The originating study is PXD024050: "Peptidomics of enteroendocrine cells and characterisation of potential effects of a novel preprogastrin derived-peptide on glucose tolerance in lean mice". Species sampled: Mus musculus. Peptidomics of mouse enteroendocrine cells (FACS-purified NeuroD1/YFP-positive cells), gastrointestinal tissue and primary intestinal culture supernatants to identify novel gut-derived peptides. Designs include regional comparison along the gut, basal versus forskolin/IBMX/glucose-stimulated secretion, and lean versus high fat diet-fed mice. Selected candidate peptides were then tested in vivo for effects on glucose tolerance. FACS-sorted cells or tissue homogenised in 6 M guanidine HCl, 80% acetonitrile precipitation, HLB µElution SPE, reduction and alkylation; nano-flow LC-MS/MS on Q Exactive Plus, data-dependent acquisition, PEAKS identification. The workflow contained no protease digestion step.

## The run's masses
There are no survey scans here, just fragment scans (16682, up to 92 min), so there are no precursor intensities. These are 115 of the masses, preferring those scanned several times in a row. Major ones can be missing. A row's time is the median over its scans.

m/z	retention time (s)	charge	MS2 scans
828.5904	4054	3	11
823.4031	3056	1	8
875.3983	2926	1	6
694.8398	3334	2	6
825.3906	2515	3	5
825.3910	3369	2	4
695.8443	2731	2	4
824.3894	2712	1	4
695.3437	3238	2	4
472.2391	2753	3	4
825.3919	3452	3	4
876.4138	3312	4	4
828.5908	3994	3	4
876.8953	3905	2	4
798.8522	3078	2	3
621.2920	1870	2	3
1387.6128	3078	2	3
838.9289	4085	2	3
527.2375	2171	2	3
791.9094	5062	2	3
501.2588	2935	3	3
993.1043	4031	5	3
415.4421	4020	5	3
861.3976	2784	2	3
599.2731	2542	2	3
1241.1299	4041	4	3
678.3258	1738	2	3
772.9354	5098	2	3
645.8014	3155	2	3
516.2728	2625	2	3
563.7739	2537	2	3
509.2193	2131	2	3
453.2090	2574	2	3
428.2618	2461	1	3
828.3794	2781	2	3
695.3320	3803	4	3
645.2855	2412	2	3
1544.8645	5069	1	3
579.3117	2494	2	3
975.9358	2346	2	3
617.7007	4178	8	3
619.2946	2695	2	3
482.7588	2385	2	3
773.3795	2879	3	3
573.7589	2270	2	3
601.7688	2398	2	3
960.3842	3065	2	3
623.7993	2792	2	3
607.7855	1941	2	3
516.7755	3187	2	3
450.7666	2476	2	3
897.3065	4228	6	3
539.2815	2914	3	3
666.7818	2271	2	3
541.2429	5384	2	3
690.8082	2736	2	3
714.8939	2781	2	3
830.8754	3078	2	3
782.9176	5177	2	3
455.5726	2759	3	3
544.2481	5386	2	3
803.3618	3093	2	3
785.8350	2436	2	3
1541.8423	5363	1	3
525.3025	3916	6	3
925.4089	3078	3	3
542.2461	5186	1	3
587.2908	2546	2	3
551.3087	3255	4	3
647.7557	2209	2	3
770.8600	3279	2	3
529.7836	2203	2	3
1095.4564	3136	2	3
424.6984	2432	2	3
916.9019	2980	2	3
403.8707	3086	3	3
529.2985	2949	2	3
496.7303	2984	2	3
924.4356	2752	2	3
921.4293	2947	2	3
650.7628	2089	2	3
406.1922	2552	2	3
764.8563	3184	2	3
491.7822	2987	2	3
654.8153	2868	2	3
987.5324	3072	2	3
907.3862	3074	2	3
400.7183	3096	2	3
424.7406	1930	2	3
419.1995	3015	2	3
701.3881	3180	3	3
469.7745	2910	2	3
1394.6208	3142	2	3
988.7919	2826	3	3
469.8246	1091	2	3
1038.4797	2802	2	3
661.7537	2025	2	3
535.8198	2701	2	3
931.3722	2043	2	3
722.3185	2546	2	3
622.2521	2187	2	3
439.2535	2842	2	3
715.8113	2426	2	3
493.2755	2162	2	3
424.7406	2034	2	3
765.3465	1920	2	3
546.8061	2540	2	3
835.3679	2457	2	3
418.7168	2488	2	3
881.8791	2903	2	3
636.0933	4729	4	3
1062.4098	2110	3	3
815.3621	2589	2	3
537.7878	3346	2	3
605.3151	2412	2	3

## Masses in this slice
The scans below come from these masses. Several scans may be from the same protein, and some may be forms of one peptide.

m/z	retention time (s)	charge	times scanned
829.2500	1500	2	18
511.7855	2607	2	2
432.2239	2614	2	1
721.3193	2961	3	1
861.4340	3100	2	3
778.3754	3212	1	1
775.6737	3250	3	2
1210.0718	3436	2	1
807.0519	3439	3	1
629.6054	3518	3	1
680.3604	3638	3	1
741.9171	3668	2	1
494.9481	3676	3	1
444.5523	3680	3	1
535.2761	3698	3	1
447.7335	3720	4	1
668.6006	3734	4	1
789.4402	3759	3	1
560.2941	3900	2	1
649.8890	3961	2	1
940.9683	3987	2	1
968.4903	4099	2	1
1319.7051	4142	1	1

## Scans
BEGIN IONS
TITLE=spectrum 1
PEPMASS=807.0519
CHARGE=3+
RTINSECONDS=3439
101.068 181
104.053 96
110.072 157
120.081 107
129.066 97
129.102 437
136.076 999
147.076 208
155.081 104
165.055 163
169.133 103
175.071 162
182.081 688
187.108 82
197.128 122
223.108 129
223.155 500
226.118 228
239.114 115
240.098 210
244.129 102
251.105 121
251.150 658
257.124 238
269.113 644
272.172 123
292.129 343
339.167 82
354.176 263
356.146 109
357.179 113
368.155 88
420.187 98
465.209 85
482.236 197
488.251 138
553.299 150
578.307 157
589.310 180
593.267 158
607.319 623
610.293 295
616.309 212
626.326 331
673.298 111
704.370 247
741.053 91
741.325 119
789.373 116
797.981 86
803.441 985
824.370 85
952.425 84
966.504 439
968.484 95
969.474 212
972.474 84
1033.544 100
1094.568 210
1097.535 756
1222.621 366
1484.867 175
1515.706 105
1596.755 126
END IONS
Top candidate: HIPTSAPVYQQPQQQQMTSSY
Certainty: firm
From: LIM and SH3 domain protein 1 (Lasp1, Q61792)
Interpreted peaks: {"104.053": "immonium M", "110.072": "immonium H", "136.076": "immonium Y", "147.076": "int. SS-28", "169.133": "int. PV-28", "175.071": "int. SS", "182.081": "y1", "197.128": "int. PV", "223.155": "a2", "226.118": "int. QP", "251.105": "y2-18", "251.150": "b2", "257.124": "int. QQ", "269.113": "y2", "292.129": "int. YQ", "354.176": "int. QQP", "356.146": "y3", "357.179": "int. PTSA", "420.187": "int. YQQ", "482.236": "int. QQPQ", "488.251": "int. PVYQ", "553.299": "int. PTSAPV", "589.310": "b6-18", "607.319": "b6", "610.293": "int. PQQQQ", "616.309": "int. PVYQQ", "704.370": "b7", "803.441": "b8", "966.504": "b9", "1094.568": "b10", "1222.621": "b11"}

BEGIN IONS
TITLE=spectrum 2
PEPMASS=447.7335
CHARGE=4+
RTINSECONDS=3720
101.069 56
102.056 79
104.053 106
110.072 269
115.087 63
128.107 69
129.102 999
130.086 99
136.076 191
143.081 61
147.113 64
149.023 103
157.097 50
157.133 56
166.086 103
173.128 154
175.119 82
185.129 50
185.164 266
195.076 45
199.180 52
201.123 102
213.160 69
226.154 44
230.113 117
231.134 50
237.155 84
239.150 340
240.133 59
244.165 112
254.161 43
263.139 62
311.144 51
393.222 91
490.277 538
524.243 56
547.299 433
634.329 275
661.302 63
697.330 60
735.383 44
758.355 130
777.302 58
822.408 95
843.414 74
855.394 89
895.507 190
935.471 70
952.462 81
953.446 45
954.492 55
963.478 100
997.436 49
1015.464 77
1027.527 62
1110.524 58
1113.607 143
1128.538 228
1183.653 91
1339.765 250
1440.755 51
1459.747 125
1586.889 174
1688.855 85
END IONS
Top candidate: VTQKSYKMSTSGPRAF
Certainty: firm
From: Keratin, type II cytoskeletal 8 (Krt8, P11679) (or a close relative)
Interpreted peaks: {"101.069": "immonium Q", "104.053": "immonium M", "136.076": "immonium Y", "166.086": "y1", "173.128": "a2", "201.123": "b2", "393.222": "y3", "490.277": "y4", "547.299": "y5", "634.329": "y6", "735.383": "y7", "822.408": "y8", "953.446": "y9", "1459.747": "y13", "1688.855": "y15"}

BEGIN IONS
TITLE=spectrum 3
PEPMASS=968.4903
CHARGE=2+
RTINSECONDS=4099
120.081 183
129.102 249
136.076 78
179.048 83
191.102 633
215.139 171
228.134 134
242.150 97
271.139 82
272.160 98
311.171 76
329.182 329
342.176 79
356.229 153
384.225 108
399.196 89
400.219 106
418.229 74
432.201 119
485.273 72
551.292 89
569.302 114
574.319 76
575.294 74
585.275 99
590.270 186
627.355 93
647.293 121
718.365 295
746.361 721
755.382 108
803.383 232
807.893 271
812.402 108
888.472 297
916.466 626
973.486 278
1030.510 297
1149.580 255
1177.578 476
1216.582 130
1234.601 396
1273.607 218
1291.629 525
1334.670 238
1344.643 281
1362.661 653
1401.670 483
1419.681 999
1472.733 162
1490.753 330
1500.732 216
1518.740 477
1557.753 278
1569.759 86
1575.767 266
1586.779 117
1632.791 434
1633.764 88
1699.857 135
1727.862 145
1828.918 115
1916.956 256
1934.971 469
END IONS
Top candidate: RGSMGTGVGLGGFGGAGVGGITA
Certainty: firm
From: Keratin, type II cytoskeletal 8 (Krt8, P11679) (or a close relative)
Interpreted peaks: {"120.081": "immonium F", "191.102": "y2", "215.139": "int. IT", "228.134": "int. GLG", "271.139": "int. GVGG", "272.160": "int. GIT", "329.182": "int. GGIT", "400.219": "y5-18", "418.229": "y5", "432.201": "b4", "574.319": "y7", "590.270": "b6", "647.293": "b7", "718.365": "a8", "746.361": "b8", "803.383": "b9", "807.893": "b20-18^2+", "888.472": "a10", "916.466": "b10", "973.486": "b11", "1030.510": "b12", "1149.580": "a13", "1177.578": "b13", "1216.582": "b14-18", "1234.601": "b14", "1273.607": "b15-18", "1291.629": "b15", "1334.670": "a16", "1344.643": "b16-18", "1362.661": "b16", "1401.670": "b17-18", "1419.681": "b17", "1490.753": "a18", "1500.732": "b18-18", "1518.740": "b18", "1557.753": "b19-18", "1575.767": "b19", "1632.791": "b20", "1727.862": "b21-18", "1828.918": "b22-18"}

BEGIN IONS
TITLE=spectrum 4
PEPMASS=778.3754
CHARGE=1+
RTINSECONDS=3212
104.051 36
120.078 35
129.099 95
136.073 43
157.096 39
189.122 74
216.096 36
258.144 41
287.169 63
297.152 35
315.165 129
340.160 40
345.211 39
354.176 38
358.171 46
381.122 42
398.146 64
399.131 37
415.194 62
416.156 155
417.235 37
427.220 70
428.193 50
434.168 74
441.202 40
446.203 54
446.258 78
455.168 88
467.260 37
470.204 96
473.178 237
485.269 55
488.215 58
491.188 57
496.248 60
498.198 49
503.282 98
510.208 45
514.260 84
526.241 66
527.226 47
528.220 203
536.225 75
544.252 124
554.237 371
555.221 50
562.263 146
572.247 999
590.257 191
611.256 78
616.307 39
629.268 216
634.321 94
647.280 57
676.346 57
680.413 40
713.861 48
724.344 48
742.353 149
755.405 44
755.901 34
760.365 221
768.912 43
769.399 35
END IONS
Top candidate: GSMGTGVGL
Certainty: firm
From: Keratin, type II cytoskeletal 8 (Krt8, P11679) (or a close relative)
Interpreted peaks: {"104.051": "immonium M", "157.096": "int. GV", "189.122": "y2", "216.096": "int. GTG", "258.144": "int. TGV", "315.165": "int. GTGV", "345.211": "y4", "416.156": "b5-18", "434.168": "b5", "446.258": "y5", "473.178": "b6-18", "485.269": "y6-18", "491.188": "b6", "503.282": "y6", "562.263": "a7", "572.247": "b7-18", "590.257": "b7", "616.307": "y7-18", "629.268": "b8-18", "634.321": "y7", "647.280": "b8", "760.365": "parent-18"}

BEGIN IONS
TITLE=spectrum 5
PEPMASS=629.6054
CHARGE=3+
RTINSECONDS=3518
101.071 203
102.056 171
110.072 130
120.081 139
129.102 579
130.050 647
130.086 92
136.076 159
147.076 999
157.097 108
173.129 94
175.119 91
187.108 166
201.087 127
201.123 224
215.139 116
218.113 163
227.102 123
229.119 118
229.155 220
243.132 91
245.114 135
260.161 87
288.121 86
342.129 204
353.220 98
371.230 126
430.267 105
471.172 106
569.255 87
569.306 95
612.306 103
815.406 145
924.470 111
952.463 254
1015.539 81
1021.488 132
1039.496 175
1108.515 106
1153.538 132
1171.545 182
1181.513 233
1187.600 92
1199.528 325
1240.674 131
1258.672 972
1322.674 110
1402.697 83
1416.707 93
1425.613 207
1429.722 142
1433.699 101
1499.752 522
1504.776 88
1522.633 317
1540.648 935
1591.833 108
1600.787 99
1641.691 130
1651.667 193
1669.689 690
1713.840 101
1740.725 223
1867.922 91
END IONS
Top candidate: EERLTWHSC(+57.02)PEDEAQ
Certainty: firm
From: Chromobox protein homolog 3 (Cbx3, P23198)
Interpreted peaks: {"101.071": "immonium Q", "102.056": "a1", "110.072": "immonium H", "130.050": "y1-17", "147.076": "y1", "201.087": "y2-17", "215.139": "int. LT", "218.113": "y2", "227.102": "int. PE", "342.129": "int. PED", "471.172": "int. PEDE", "815.406": "b6", "924.470": "a7", "952.463": "b7", "1021.488": "b8-18", "1039.496": "b8", "1181.513": "b9-18", "1199.528": "b9", "1425.613": "b11", "1522.633": "b12-18", "1540.648": "b12", "1641.691": "a13", "1651.667": "b13-18", "1669.689": "b13", "1740.725": "b14"}

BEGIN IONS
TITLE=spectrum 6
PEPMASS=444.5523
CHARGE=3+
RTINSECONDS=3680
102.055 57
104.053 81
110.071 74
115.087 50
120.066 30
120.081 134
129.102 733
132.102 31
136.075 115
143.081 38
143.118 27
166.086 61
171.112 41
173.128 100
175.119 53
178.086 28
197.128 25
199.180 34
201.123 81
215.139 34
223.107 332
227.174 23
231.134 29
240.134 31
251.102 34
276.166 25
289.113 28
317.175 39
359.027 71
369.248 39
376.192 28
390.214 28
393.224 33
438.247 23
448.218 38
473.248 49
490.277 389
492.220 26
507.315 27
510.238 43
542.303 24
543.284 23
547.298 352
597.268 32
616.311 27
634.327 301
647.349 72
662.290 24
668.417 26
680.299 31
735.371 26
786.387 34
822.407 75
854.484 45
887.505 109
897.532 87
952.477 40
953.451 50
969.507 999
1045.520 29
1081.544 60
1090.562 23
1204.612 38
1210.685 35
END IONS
Relative to scan 2, this peptide measures about 456.27 Da lighter. Recurring here: that scan's y1, y3, y4, y5, y6, y7, y8 and y9.
Top candidate: SYKMSTSGPRAF
Certainty: firm
From: Keratin, type II cytoskeletal 8 (Krt8, P11679) (or a close relative)
Interpreted peaks: {"104.053": "immonium M", "120.081": "immonium F", "136.075": "immonium Y", "166.086": "y1", "223.107": "a2", "251.102": "b2", "376.192": "y3-17", "393.224": "y3", "448.218": "int. KMST", "473.248": "y4-17", "490.277": "y4", "510.238": "b4", "547.298": "y5", "597.268": "b5", "634.327": "y6", "680.299": "b6-18", "735.371": "y7", "822.407": "y8", "953.451": "y9", "1081.544": "y10"}

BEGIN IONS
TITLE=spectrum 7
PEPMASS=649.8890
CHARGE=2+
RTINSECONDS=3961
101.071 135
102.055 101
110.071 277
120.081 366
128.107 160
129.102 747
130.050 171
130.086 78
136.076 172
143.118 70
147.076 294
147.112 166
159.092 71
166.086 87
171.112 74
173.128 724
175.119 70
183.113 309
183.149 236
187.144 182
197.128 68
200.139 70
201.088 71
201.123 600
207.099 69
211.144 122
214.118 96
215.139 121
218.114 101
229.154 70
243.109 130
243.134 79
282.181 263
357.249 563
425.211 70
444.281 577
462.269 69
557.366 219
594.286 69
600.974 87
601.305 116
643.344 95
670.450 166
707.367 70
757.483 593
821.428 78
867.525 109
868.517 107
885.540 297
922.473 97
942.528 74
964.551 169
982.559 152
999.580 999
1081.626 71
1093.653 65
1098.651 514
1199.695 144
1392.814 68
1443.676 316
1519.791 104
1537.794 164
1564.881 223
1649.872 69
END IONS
Top candidate: VTVNQSLLSPLK
Certainty: firm
From: Keratin, type II cytoskeletal 8 (Krt8, P11679) (or a close relative)
Interpreted peaks: {"101.071": "immonium Q", "129.102": "y1-18", "130.086": "y1-17", "147.112": "y1", "173.128": "a2", "183.113": "b2-18", "183.149": "int. PL-28", "201.123": "b2", "211.144": "int. PL", "214.118": "int. VN", "243.109": "int. NQ", "282.181": "b3-18", "357.249": "y3", "444.281": "y4", "557.366": "y5", "670.450": "y6", "757.483": "y7", "867.525": "y8-18", "868.517": "y8-17", "885.540": "y8", "942.528": "b9", "982.559": "y9-17", "999.580": "y9", "1081.626": "y10-17", "1098.651": "y10", "1199.695": "y11"}

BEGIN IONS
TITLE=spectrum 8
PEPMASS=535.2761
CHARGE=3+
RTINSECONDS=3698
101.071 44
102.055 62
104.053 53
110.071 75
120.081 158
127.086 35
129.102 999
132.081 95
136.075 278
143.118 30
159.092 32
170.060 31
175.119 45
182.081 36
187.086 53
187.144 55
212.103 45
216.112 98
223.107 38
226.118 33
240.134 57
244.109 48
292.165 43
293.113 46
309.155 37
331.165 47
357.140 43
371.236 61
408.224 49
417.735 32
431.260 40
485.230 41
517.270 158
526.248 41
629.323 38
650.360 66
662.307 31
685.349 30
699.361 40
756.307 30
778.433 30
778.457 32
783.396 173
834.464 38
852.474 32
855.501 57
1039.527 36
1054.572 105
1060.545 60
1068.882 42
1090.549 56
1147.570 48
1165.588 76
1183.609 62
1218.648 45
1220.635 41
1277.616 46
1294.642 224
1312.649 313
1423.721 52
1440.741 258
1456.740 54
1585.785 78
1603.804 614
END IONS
Top candidate: YKEEFEKNKGKGF
Certainty: firm
From: LIM and SH3 domain protein 1 (Lasp1, Q61792)
Interpreted peaks: {"102.055": "immonium E", "120.081": "immonium F", "136.075": "immonium Y", "223.107": "y2", "292.165": "b2", "408.224": "y4", "650.360": "y6", "778.457": "y7", "1054.572": "y9", "1165.588": "y10-18", "1183.609": "y10", "1294.642": "y11-18", "1312.649": "y11", "1423.721": "y12-17", "1440.741": "y12", "1603.804": "parent"}

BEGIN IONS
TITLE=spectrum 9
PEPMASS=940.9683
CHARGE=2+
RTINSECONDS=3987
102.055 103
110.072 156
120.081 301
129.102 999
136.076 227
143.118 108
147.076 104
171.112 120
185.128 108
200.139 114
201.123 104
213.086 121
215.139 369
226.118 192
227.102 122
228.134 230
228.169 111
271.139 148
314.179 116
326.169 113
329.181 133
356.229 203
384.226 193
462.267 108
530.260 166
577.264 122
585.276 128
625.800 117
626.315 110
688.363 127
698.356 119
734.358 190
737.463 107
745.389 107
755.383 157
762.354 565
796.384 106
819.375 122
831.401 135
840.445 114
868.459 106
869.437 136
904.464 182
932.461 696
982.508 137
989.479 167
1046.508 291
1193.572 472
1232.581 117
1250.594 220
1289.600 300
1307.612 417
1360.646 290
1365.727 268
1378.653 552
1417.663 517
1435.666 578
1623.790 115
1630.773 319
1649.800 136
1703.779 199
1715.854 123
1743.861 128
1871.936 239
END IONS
Top candidate: RGSM(+15.99)GTGVGLGGFGGAGVGGIT
Certainty: firm
From: Keratin, type II cytoskeletal 8 (Krt8, P11679) (or a close relative)
Interpreted peaks: {"102.055": "y1-18", "120.081": "immonium F", "143.118": "int. GL-28", "171.112": "int. GL", "215.139": "y2-18", "228.134": "int. GLG", "271.139": "int. GVGG", "329.181": "y4-18", "625.800": "b14^2+", "688.363": "y9", "698.356": "b8-64", "734.358": "a8", "755.383": "b9-64", "762.354": "b8", "796.384": "b19^2+", "819.375": "b9", "868.459": "b10-64", "904.464": "a10", "932.461": "b10", "982.508": "b12-64", "989.479": "b11", "1046.508": "b12", "1193.572": "b13", "1232.581": "b14-18", "1250.594": "b14", "1289.600": "b15-18", "1307.612": "b15", "1360.646": "b16-18", "1378.653": "b16", "1417.663": "b17-18", "1435.666": "b17", "1630.773": "b20-18", "1649.800": "y20-18", "1743.861": "b21-18"}

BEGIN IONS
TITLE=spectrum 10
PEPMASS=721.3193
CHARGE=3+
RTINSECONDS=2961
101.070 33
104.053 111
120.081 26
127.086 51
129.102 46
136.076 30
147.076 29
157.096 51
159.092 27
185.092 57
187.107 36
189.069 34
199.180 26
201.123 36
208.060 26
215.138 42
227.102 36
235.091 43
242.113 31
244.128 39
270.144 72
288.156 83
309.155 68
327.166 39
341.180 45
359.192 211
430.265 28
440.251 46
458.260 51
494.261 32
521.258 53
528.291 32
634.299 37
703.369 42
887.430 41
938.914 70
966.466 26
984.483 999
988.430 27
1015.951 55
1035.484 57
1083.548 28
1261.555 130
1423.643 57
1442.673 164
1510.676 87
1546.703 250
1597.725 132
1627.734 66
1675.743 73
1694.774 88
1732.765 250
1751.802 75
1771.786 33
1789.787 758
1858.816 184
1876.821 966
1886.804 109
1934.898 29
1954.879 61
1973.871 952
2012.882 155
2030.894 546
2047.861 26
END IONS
Top candidate: MGPSGGEGVEPERREAQDSSS
Certainty: good
From: LIM and SH3 domain protein 1 (Lasp1, Q61792)
Interpreted peaks: {"101.070": "immonium Q", "104.053": "immonium M", "129.102": "int. GV-28", "157.096": "int. GV", "185.092": "int. PS", "189.069": "b2", "227.102": "int. EP", "242.113": "int. GPS", "938.914": "y18^2+", "1015.951": "y20^2+", "1035.484": "y9", "1546.703": "y14", "1675.743": "y15", "1732.765": "y16", "1771.786": "y17-18", "1789.787": "y17", "1858.816": "y18-18", "1876.821": "y18", "1973.871": "y19", "2012.882": "y20-18", "2030.894": "y20"}

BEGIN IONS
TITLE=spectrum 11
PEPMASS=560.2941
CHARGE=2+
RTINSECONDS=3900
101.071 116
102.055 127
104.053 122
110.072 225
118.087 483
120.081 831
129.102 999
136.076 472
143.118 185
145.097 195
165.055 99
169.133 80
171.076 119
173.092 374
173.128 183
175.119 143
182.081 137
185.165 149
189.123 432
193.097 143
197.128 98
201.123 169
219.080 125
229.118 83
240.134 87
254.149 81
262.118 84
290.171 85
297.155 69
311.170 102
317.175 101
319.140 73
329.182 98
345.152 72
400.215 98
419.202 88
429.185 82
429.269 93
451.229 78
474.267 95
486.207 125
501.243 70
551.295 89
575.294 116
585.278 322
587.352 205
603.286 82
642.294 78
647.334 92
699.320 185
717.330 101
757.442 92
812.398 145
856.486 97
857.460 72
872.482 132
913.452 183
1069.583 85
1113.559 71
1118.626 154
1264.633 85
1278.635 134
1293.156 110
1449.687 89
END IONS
Top candidate: GGFGGAGVGGITAV
Certainty: firm
From: Keratin, type II cytoskeletal 8 (Krt8, P11679) (or a close relative)
Interpreted peaks: {"118.087": "y1", "120.081": "immonium F", "189.123": "y2", "262.118": "b3", "290.171": "y3", "319.140": "b4", "329.182": "int. GGIT", "429.185": "b6-18", "486.207": "b7-18", "575.294": "a8", "585.278": "b8-18", "603.286": "b8", "642.294": "b9-18", "699.320": "b10-18", "717.330": "b10", "812.398": "b11-18", "913.452": "b12-18"}

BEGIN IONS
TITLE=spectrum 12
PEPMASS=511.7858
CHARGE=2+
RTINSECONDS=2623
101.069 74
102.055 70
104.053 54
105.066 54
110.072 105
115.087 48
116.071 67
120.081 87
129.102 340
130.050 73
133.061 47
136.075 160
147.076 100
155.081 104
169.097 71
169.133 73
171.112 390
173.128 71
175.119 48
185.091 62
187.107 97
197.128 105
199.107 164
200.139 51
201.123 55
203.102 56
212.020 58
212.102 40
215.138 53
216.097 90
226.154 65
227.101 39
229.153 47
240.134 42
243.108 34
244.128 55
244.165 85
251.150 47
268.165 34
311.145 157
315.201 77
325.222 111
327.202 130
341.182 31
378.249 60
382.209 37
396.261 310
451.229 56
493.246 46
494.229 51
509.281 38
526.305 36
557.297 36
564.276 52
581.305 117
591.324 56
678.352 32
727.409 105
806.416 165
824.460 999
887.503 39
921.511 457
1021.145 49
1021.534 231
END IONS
Top candidate: TPPGINQAPK
Certainty: firm
From: Mitotic interactor and substrate of PLK1 (Misp, Q9D279)
Interpreted peaks: {"101.069": "immonium Q", "129.102": "y1-18", "171.112": "a2", "199.107": "b2", "226.154": "y2-18", "244.165": "y2", "268.165": "a3", "315.201": "y3", "382.209": "int. PGIN", "557.297": "y5", "581.305": "int. PGINQA", "727.409": "y7", "824.460": "y8", "921.511": "y9"}

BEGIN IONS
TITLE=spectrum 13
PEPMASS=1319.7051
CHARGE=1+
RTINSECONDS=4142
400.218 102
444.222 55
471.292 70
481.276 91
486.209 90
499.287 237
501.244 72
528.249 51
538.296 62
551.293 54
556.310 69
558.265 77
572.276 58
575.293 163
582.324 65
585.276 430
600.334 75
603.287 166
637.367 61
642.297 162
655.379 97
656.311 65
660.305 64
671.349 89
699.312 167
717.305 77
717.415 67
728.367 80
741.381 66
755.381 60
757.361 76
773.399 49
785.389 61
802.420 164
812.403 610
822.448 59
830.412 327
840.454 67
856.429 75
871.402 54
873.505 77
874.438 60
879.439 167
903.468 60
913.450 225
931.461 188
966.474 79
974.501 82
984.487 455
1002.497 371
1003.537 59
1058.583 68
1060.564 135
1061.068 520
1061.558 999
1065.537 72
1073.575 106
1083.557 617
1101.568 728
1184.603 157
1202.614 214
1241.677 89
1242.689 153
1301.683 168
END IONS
Top candidate: GGFGGAGVGGITAVTV
Certainty: good
From: Keratin, type II cytoskeletal 8 (Krt8, P11679) (or a close relative)
Interpreted peaks: {"575.293": "a8", "585.276": "b8-18", "603.287": "b8", "642.297": "b9-18", "660.305": "b9", "699.312": "b10-18", "717.415": "y8", "802.420": "a11", "812.403": "b11-18", "830.412": "b11", "873.505": "y10", "903.468": "a12", "913.450": "b12-18", "931.461": "b12", "974.501": "a13", "984.487": "b13-18", "1002.497": "b13", "1058.583": "y13", "1073.575": "a14", "1083.557": "b14-18", "1101.568": "b14", "1184.603": "b15-18", "1202.614": "b15", "1301.683": "parent-18"}

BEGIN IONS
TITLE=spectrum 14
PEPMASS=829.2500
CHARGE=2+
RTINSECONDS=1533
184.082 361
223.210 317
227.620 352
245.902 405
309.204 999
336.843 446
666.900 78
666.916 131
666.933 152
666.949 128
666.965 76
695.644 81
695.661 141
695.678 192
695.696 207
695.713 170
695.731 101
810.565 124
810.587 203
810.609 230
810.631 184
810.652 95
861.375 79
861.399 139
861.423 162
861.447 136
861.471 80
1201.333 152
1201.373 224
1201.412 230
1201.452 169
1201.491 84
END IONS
Top candidate: no peptide assigned

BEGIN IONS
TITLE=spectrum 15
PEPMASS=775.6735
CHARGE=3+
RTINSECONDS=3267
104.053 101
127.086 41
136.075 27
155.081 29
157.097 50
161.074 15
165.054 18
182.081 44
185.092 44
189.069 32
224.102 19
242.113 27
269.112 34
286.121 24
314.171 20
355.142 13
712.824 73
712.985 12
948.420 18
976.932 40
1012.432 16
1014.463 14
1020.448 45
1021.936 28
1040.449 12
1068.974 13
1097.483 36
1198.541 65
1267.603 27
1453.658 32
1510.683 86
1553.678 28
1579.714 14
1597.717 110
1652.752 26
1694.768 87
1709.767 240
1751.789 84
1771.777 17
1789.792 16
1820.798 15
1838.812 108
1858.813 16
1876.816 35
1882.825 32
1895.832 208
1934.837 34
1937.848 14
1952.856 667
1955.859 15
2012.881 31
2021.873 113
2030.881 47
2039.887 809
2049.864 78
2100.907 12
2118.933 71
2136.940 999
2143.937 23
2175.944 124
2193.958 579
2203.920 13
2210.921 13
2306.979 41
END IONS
Against scan 10, this peptide measures about 163.06 Da heavier. Shared peaks include that scan's b2. Shifted by that mass: scan 10's y9 to 1198.541 (y10 here), y14 to 1709.767 (y15 here), y15 to 1838.812 (y16 here), y16 to 1895.832 (y17 here), y17 to 1952.856 (y18 here).
Top candidate: MGPSGGEGVEPERREAQDSSSY
Certainty: firm
From: LIM and SH3 domain protein 1 (Lasp1, Q61792)
Interpreted peaks: {"104.053": "immonium M", "127.086": "int. GP-28", "136.075": "immonium Y", "155.081": "int. GP", "157.097": "int. GV", "161.074": "a2", "182.081": "y1", "185.092": "int. PS", "189.069": "b2", "224.102": "int. GPS-18", "242.113": "int. GPS", "269.112": "y2", "286.121": "b3", "355.142": "b4-18", "712.824": "y12^2+", "712.985": "y20^3+", "948.420": "y17^2+", "976.932": "y18^2+", "1020.448": "y19^2+", "1068.974": "y20^2+", "1097.483": "y21^2+", "1198.541": "y10", "1553.678": "y13", "1652.752": "y14", "1709.767": "y15", "1820.798": "y16-18", "1838.812": "y16", "1882.825": "b18", "1895.832": "y17", "1934.837": "y18-18", "1952.856": "y18", "2021.873": "y19-18", "2039.887": "y19", "2118.933": "y20-18", "2136.940": "y20", "2143.937": "b21", "2175.944": "y21-18", "2193.958": "y21"}

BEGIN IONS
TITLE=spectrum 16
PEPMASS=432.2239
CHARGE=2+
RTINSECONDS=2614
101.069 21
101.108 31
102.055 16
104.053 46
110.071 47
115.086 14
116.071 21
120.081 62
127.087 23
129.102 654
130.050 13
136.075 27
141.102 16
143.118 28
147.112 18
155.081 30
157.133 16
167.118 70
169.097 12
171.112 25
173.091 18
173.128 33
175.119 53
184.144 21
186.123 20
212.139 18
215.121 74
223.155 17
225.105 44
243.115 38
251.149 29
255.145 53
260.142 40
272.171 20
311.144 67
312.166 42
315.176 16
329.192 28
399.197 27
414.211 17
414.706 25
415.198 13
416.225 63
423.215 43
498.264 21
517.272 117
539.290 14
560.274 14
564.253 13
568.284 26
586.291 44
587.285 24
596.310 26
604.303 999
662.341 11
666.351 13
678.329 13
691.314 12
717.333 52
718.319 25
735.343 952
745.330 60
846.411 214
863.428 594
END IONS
Top candidate: KMSTSGPR
Certainty: firm
From: Keratin, type II cytoskeletal 8 (Krt8, P11679) (or a close relative)
Interpreted peaks: {"101.108": "a1", "104.053": "immonium M", "127.087": "int. GP-28", "155.081": "int. GP", "175.119": "y1", "243.115": "b2-17", "255.145": "y2-17", "260.142": "b2", "272.171": "y2", "312.166": "y3-17", "329.192": "y3", "399.197": "y4-17", "416.225": "y4", "423.215": "parent-18^2+", "517.272": "y5", "586.291": "y6-18", "604.303": "y6", "717.333": "y7-18", "718.319": "y7-17", "735.343": "y7"}

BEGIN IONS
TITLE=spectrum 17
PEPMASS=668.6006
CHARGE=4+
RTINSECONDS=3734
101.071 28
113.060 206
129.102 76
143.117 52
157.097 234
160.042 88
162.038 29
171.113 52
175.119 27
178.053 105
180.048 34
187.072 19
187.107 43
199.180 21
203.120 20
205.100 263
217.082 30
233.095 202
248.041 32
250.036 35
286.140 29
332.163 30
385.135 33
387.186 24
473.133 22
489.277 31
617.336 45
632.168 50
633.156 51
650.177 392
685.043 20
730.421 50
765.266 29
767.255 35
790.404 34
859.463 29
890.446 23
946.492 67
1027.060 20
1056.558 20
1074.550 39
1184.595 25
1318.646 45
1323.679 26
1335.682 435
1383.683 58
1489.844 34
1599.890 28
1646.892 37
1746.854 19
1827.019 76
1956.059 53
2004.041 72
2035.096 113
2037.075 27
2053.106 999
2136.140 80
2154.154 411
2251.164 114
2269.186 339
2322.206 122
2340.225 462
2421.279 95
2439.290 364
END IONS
Top candidate: TMVADTPENLRLKQQSELQSQVR
Certainty: firm
From: LIM and SH3 domain protein 1 (Lasp1, Q61792)
Interpreted peaks: {"101.071": "immonium Q", "143.117": "int. VA-28", "171.113": "int. VA", "175.119": "y1", "187.072": "int. AD", "205.100": "a2", "217.082": "int. DT", "233.095": "b2", "286.140": "int. VAD", "332.163": "b3", "387.186": "int. VADT", "489.277": "y4", "617.336": "y5", "685.043": "y17^3+", "730.421": "y6", "859.463": "y7", "946.492": "y8", "1027.060": "y17^2+", "1074.550": "y9", "1184.595": "y10-18", "1323.679": "b12-18", "1599.890": "y13", "1827.019": "y15", "1956.059": "y16", "2035.096": "y17-18", "2053.106": "y17", "2136.140": "y18-18", "2154.154": "y18", "2251.164": "y19-18", "2269.186": "y19", "2322.206": "y20-18", "2340.225": "y20", "2421.279": "y21-18", "2439.290": "y21"}

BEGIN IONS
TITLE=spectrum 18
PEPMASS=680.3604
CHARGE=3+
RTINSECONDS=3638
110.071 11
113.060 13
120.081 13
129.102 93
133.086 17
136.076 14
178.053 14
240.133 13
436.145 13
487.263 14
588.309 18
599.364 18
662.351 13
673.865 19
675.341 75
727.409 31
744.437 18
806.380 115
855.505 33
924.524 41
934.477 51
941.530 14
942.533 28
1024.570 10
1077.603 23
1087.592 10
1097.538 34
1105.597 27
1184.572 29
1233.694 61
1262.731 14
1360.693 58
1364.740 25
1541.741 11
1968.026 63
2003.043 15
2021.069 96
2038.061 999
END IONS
Top candidate: (+42.01)-SIRVTQKSYKMSTSGPRA
Certainty: good
From: Keratin, type II cytoskeletal 8 (Krt8, P11679) (or a close relative)
Interpreted peaks: {"136.076": "immonium Y", "487.263": "y5", "588.309": "y6", "673.865": "b11-18^2+", "675.341": "y7", "727.409": "b6", "806.380": "y8", "855.505": "b7", "924.524": "b8-18", "934.477": "y9", "942.533": "b8", "1077.603": "a9", "1087.592": "b9-18", "1097.538": "y10", "1105.597": "b9", "1184.572": "y11", "1233.694": "b10", "1364.740": "b11"}

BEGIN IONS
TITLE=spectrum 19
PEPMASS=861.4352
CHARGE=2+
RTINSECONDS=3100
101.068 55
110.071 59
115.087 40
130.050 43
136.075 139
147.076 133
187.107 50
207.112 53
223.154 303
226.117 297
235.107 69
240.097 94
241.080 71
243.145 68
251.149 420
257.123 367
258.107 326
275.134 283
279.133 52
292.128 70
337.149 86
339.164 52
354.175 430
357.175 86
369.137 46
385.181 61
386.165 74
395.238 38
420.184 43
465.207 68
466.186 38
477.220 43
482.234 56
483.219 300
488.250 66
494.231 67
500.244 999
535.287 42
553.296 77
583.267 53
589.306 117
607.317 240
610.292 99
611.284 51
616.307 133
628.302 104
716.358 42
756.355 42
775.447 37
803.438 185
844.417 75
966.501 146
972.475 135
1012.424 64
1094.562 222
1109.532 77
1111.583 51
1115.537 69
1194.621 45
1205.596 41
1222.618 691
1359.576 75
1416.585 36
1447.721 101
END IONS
Against scan 1, the neutral mass is about 697.28 Da lighter. Recurring here: scan 1's b2, b6, b8, b9, b10 and b11.
Top candidate: HIPTSAPVYQQPQQQ
Certainty: firm
From: LIM and SH3 domain protein 1 (Lasp1, Q61792)
Interpreted peaks: {"110.071": "immonium H", "130.050": "y1-17", "136.075": "immonium Y", "147.076": "y1", "223.154": "a2", "226.117": "int. QP", "251.149": "b2", "257.123": "y2-18", "258.107": "y2-17", "275.134": "y2", "292.128": "int. YQ", "354.175": "int. QQP", "357.175": "int. PTSA", "385.181": "y3-18", "386.165": "y3-17", "420.184": "int. YQQ", "482.234": "y4-18", "483.219": "y4-17", "488.250": "int. PVYQ", "500.244": "y4", "553.296": "int. PTSAPV", "589.306": "b6-18", "607.317": "b6", "616.307": "int. PVYQQ", "628.302": "y5", "756.355": "y6", "775.447": "a8", "803.438": "b8", "966.501": "b9", "1094.562": "b10", "1115.537": "y9", "1194.621": "a11", "1205.596": "b11-17", "1222.618": "b11", "1447.721": "b13"}

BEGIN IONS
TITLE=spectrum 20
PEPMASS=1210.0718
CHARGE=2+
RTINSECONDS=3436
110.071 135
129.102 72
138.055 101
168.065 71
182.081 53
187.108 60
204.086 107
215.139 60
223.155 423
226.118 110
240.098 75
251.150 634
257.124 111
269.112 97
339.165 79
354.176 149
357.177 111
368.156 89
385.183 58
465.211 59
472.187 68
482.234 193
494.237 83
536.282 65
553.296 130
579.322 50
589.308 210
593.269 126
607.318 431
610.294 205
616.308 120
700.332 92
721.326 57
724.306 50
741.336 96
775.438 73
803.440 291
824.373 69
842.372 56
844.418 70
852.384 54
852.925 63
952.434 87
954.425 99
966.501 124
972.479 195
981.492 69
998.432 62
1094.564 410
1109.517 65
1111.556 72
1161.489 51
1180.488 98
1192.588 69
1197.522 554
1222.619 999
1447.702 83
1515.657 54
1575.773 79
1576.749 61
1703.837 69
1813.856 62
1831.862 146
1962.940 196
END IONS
The same neutral mass as scan 1, in a different charge state and at about the same time. The peaks in common include scan 1's b2, b6, b8, b9, b10, b11, y1 and y2.
Top candidate: HIPTSAPVYQQPQQQQMTSSY
Certainty: firm
From: LIM and SH3 domain protein 1 (Lasp1, Q61792)
Interpreted peaks: {"110.071": "immonium H", "182.081": "y1", "223.155": "a2", "226.118": "int. QP", "251.150": "b2", "257.124": "int. QQ", "269.112": "y2", "354.176": "int. QQP", "357.177": "int. PTSA", "385.183": "int. QQQ", "482.234": "int. QQPQ", "536.282": "b5", "553.296": "int. PTSAPV", "579.322": "a6", "589.308": "b6-18", "607.318": "b6", "610.294": "int. PQQQQ", "616.308": "int. PVYQQ", "741.336": "int. PQQQQM", "803.440": "b8", "966.501": "b9", "1094.564": "b10", "1180.488": "y10-17", "1197.522": "y10", "1222.619": "b11", "1575.773": "b14", "1703.837": "b15", "1962.940": "b17"}

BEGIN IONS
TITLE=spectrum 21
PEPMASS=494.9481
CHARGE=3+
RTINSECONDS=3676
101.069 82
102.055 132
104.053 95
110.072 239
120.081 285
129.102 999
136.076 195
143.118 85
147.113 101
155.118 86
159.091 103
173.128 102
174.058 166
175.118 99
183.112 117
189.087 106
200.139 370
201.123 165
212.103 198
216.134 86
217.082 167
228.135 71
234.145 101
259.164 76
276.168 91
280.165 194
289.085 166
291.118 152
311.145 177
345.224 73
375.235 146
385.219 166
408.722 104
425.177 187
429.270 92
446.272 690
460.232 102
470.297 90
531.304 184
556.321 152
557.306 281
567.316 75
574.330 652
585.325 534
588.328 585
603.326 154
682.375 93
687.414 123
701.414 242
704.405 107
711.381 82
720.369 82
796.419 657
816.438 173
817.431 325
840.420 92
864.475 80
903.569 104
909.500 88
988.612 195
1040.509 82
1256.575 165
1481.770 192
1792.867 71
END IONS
Top candidate: KLEVDPNIQAVRT
Certainty: firm
From: Keratin, type II cytoskeletal 8 (Krt8, P11679) (or a close relative)
Interpreted peaks: {"102.055": "y1-18", "276.168": "y2", "375.235": "y3", "446.272": "y4", "470.297": "b4", "556.321": "y5-18", "557.306": "y5-17", "567.316": "b5-18", "574.330": "y5", "585.325": "b5", "682.375": "b6", "687.414": "y6", "796.419": "b7", "909.500": "b8"}

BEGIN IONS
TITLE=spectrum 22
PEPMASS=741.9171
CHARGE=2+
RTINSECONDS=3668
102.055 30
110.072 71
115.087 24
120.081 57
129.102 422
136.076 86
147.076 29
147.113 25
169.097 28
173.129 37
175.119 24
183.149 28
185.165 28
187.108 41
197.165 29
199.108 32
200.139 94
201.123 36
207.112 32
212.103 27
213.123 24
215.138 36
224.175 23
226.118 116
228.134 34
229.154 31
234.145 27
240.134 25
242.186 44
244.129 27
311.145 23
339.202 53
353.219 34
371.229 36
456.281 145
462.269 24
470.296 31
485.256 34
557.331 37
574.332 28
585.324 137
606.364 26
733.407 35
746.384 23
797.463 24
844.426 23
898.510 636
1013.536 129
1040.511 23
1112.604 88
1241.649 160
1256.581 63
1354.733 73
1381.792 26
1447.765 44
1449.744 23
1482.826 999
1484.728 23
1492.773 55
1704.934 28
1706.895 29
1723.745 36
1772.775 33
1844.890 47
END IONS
Same neutral mass as scan 21, in a different charge state and at about the same time. Recurring here: scan 21's b4, b5 and y5.
Top candidate: KLEVDPNIQAVRT
Certainty: firm
From: Keratin, type II cytoskeletal 8 (Krt8, P11679) (or a close relative)
Interpreted peaks: {"102.055": "y1-18", "224.175": "b2-18", "242.186": "b2", "353.219": "b3-18", "371.229": "b3", "470.296": "b4", "557.331": "a5", "574.332": "y5", "585.324": "b5", "733.407": "parent-17^2+", "898.510": "y8", "1013.536": "y9", "1112.604": "y10", "1241.649": "y11", "1354.733": "y12", "1482.826": "parent"}

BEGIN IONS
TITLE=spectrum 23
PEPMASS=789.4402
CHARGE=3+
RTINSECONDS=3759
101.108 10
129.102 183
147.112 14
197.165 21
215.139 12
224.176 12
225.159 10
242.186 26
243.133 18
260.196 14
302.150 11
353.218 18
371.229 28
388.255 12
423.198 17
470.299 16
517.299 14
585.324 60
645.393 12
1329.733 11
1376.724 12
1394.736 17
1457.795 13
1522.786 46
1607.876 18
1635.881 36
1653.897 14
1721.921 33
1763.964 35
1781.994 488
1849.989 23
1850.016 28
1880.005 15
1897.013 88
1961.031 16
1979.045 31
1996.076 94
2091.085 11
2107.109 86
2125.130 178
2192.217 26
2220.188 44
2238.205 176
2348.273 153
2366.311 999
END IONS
Against scan 21, this peptide measures about 883.48 Da heavier. Shared peaks include that scan's b4 and b5. Shifted by that mass: scan 21's y4 to 1329.733 (y11 here), y5 to 1457.795 (y12 here).
Top candidate: KLEVDPNIQAVRTQEKEQIK
Certainty: firm
From: Keratin, type II cytoskeletal 8 (Krt8, P11679) (or a close relative)
Interpreted peaks: {"101.108": "a1", "129.102": "y1-18", "147.112": "y1", "215.139": "int. LE-28", "224.176": "b2-18", "225.159": "b2-17", "242.186": "b2", "243.133": "int. LE", "260.196": "y2", "353.218": "b3-18", "371.229": "b3", "388.255": "y3", "470.299": "b4", "517.299": "y4", "585.324": "b5", "645.393": "y5", "1329.733": "y11", "1457.795": "y12", "1721.921": "b15", "1763.964": "y15-18", "1781.994": "y15", "1850.016": "b16", "1880.005": "y16-17", "1897.013": "y16", "1961.031": "b17-18", "1979.045": "b17", "1996.076": "y17", "2107.109": "b18", "2125.130": "y18", "2220.188": "b19", "2238.205": "y19", "2366.311": "parent"}

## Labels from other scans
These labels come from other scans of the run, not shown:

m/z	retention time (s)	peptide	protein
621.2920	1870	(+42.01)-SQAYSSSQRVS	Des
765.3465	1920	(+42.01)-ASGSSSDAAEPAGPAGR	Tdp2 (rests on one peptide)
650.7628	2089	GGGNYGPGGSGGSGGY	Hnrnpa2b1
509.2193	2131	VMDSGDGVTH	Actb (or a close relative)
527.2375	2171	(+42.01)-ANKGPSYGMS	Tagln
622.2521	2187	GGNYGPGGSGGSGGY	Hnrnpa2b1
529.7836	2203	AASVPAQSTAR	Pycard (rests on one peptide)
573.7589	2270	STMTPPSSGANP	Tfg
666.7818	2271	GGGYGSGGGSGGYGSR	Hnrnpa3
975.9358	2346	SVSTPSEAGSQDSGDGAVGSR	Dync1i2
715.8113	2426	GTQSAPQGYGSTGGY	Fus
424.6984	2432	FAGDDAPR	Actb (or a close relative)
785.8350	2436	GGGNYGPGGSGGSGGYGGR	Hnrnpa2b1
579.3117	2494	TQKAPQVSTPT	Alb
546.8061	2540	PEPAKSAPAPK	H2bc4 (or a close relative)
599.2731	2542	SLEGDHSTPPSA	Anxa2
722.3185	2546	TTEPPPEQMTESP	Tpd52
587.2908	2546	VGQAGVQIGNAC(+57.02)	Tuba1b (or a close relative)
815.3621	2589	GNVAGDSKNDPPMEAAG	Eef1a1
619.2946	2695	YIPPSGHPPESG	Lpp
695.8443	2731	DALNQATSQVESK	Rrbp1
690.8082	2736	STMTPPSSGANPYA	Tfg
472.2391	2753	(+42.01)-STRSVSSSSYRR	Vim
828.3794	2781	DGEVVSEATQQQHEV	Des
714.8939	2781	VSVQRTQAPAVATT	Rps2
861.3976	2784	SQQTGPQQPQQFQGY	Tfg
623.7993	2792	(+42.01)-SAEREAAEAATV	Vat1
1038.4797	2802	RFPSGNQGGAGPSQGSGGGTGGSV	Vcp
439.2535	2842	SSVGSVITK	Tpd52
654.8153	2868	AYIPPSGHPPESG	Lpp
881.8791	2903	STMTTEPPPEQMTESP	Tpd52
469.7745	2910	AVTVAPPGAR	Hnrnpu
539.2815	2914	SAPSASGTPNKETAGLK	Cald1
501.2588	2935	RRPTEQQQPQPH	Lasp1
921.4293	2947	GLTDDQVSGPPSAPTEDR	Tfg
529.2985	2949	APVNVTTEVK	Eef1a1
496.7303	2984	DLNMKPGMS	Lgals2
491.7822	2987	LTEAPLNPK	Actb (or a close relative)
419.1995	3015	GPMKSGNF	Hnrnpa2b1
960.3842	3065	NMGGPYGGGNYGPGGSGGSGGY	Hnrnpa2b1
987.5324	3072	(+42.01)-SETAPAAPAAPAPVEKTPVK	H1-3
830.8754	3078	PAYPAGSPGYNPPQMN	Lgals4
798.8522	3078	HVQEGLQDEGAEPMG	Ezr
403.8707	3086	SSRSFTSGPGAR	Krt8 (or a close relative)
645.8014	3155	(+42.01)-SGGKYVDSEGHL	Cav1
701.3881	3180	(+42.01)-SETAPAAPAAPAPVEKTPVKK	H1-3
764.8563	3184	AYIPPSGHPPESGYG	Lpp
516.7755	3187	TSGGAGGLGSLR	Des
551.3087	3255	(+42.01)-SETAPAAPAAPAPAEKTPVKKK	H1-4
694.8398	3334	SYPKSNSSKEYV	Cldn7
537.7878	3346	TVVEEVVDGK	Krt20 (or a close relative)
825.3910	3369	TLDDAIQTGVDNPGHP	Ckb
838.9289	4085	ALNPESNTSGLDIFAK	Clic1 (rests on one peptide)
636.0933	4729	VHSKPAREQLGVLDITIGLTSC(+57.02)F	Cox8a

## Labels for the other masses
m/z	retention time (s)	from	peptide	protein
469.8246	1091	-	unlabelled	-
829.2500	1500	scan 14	unlabelled	-
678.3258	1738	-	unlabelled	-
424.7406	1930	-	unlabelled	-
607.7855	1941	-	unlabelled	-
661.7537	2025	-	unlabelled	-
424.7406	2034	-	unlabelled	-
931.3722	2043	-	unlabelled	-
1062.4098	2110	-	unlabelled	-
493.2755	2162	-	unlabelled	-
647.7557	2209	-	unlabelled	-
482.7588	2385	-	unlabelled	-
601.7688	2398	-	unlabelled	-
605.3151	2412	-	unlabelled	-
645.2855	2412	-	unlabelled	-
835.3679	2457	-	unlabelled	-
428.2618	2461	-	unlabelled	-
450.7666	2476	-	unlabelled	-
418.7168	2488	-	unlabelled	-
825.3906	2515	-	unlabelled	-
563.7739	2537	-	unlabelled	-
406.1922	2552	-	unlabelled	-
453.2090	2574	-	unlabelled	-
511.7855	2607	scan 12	TPPGINQAPK	Misp
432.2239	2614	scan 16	KMSTSGPR	Krt8 (or a close relative)
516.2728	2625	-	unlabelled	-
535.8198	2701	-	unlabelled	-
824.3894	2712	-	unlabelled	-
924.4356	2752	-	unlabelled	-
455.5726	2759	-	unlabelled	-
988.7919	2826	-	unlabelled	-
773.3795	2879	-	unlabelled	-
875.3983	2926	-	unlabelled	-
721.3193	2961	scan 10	MGPSGGEGVEPERREAQDSSS	Lasp1
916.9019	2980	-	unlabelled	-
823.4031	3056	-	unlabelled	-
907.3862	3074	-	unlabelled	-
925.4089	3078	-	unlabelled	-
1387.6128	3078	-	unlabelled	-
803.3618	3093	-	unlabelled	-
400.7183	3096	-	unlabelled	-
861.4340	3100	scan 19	HIPTSAPVYQQPQQQ	Lasp1
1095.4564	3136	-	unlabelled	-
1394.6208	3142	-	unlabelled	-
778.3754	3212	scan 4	GSMGTGVGL	Krt8 (or a close relative)
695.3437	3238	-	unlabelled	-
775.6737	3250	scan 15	MGPSGGEGVEPERREAQDSSSY	Lasp1
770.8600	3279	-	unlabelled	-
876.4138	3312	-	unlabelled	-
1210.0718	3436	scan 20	HIPTSAPVYQQPQQQQMTSSY	Lasp1
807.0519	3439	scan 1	HIPTSAPVYQQPQQQQMTSSY	Lasp1
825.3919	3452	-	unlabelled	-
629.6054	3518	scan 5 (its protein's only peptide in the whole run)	EERLTWHSC(+57.02)PEDEAQ	Cbx3 (rests on one peptide)
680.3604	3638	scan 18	(+42.01)-SIRVTQKSYKMSTSGPRA	Krt8 (or a close relative)
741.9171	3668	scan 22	KLEVDPNIQAVRT	Krt8 (or a close relative)
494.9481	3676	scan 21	KLEVDPNIQAVRT	Krt8 (or a close relative)
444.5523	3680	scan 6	SYKMSTSGPRAF	Krt8 (or a close relative)
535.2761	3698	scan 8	YKEEFEKNKGKGF	Lasp1
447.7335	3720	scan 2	VTQKSYKMSTSGPRAF	Krt8 (or a close relative)
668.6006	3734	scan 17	TMVADTPENLRLKQQSELQSQVR	Lasp1
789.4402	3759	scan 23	KLEVDPNIQAVRTQEKEQIK	Krt8 (or a close relative)
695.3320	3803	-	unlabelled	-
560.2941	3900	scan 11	GGFGGAGVGGITAV	Krt8 (or a close relative)
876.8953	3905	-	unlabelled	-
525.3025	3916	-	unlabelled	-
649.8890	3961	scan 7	VTVNQSLLSPLK	Krt8 (or a close relative)
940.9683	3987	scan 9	RGSM(+15.99)GTGVGLGGFGGAGVGGIT	Krt8 (or a close relative)
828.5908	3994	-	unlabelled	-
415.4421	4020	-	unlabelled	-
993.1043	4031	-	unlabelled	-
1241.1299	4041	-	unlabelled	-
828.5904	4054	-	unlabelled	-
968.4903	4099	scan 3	RGSMGTGVGLGGFGGAGVGGITA	Krt8 (or a close relative)
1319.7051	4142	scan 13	GGFGGAGVGGITAVTV	Krt8 (or a close relative)
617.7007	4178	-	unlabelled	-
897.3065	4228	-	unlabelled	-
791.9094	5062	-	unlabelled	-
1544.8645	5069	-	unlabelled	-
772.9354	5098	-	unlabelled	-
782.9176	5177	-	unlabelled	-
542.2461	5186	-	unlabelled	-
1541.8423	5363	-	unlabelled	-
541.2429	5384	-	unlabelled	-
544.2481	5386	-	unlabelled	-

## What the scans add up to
- Scans 1, 8, 10, 15, 17, 19 and 20: 6 peptides of LIM and SH3 domain protein 1 (Lasp1, Q61792). These scans cover residues 63-98, 131-152 and 165-185 of its 263 residues.
- Scans 2, 3, 4, 6, 7, 9, 11, 13, 16, 18, 21, 22 and 23: 12 peptides of Keratin, type II cytoskeletal 8 (Krt8, P11679). These scans cover residues 2-20 and 49-102 of its 490 residues.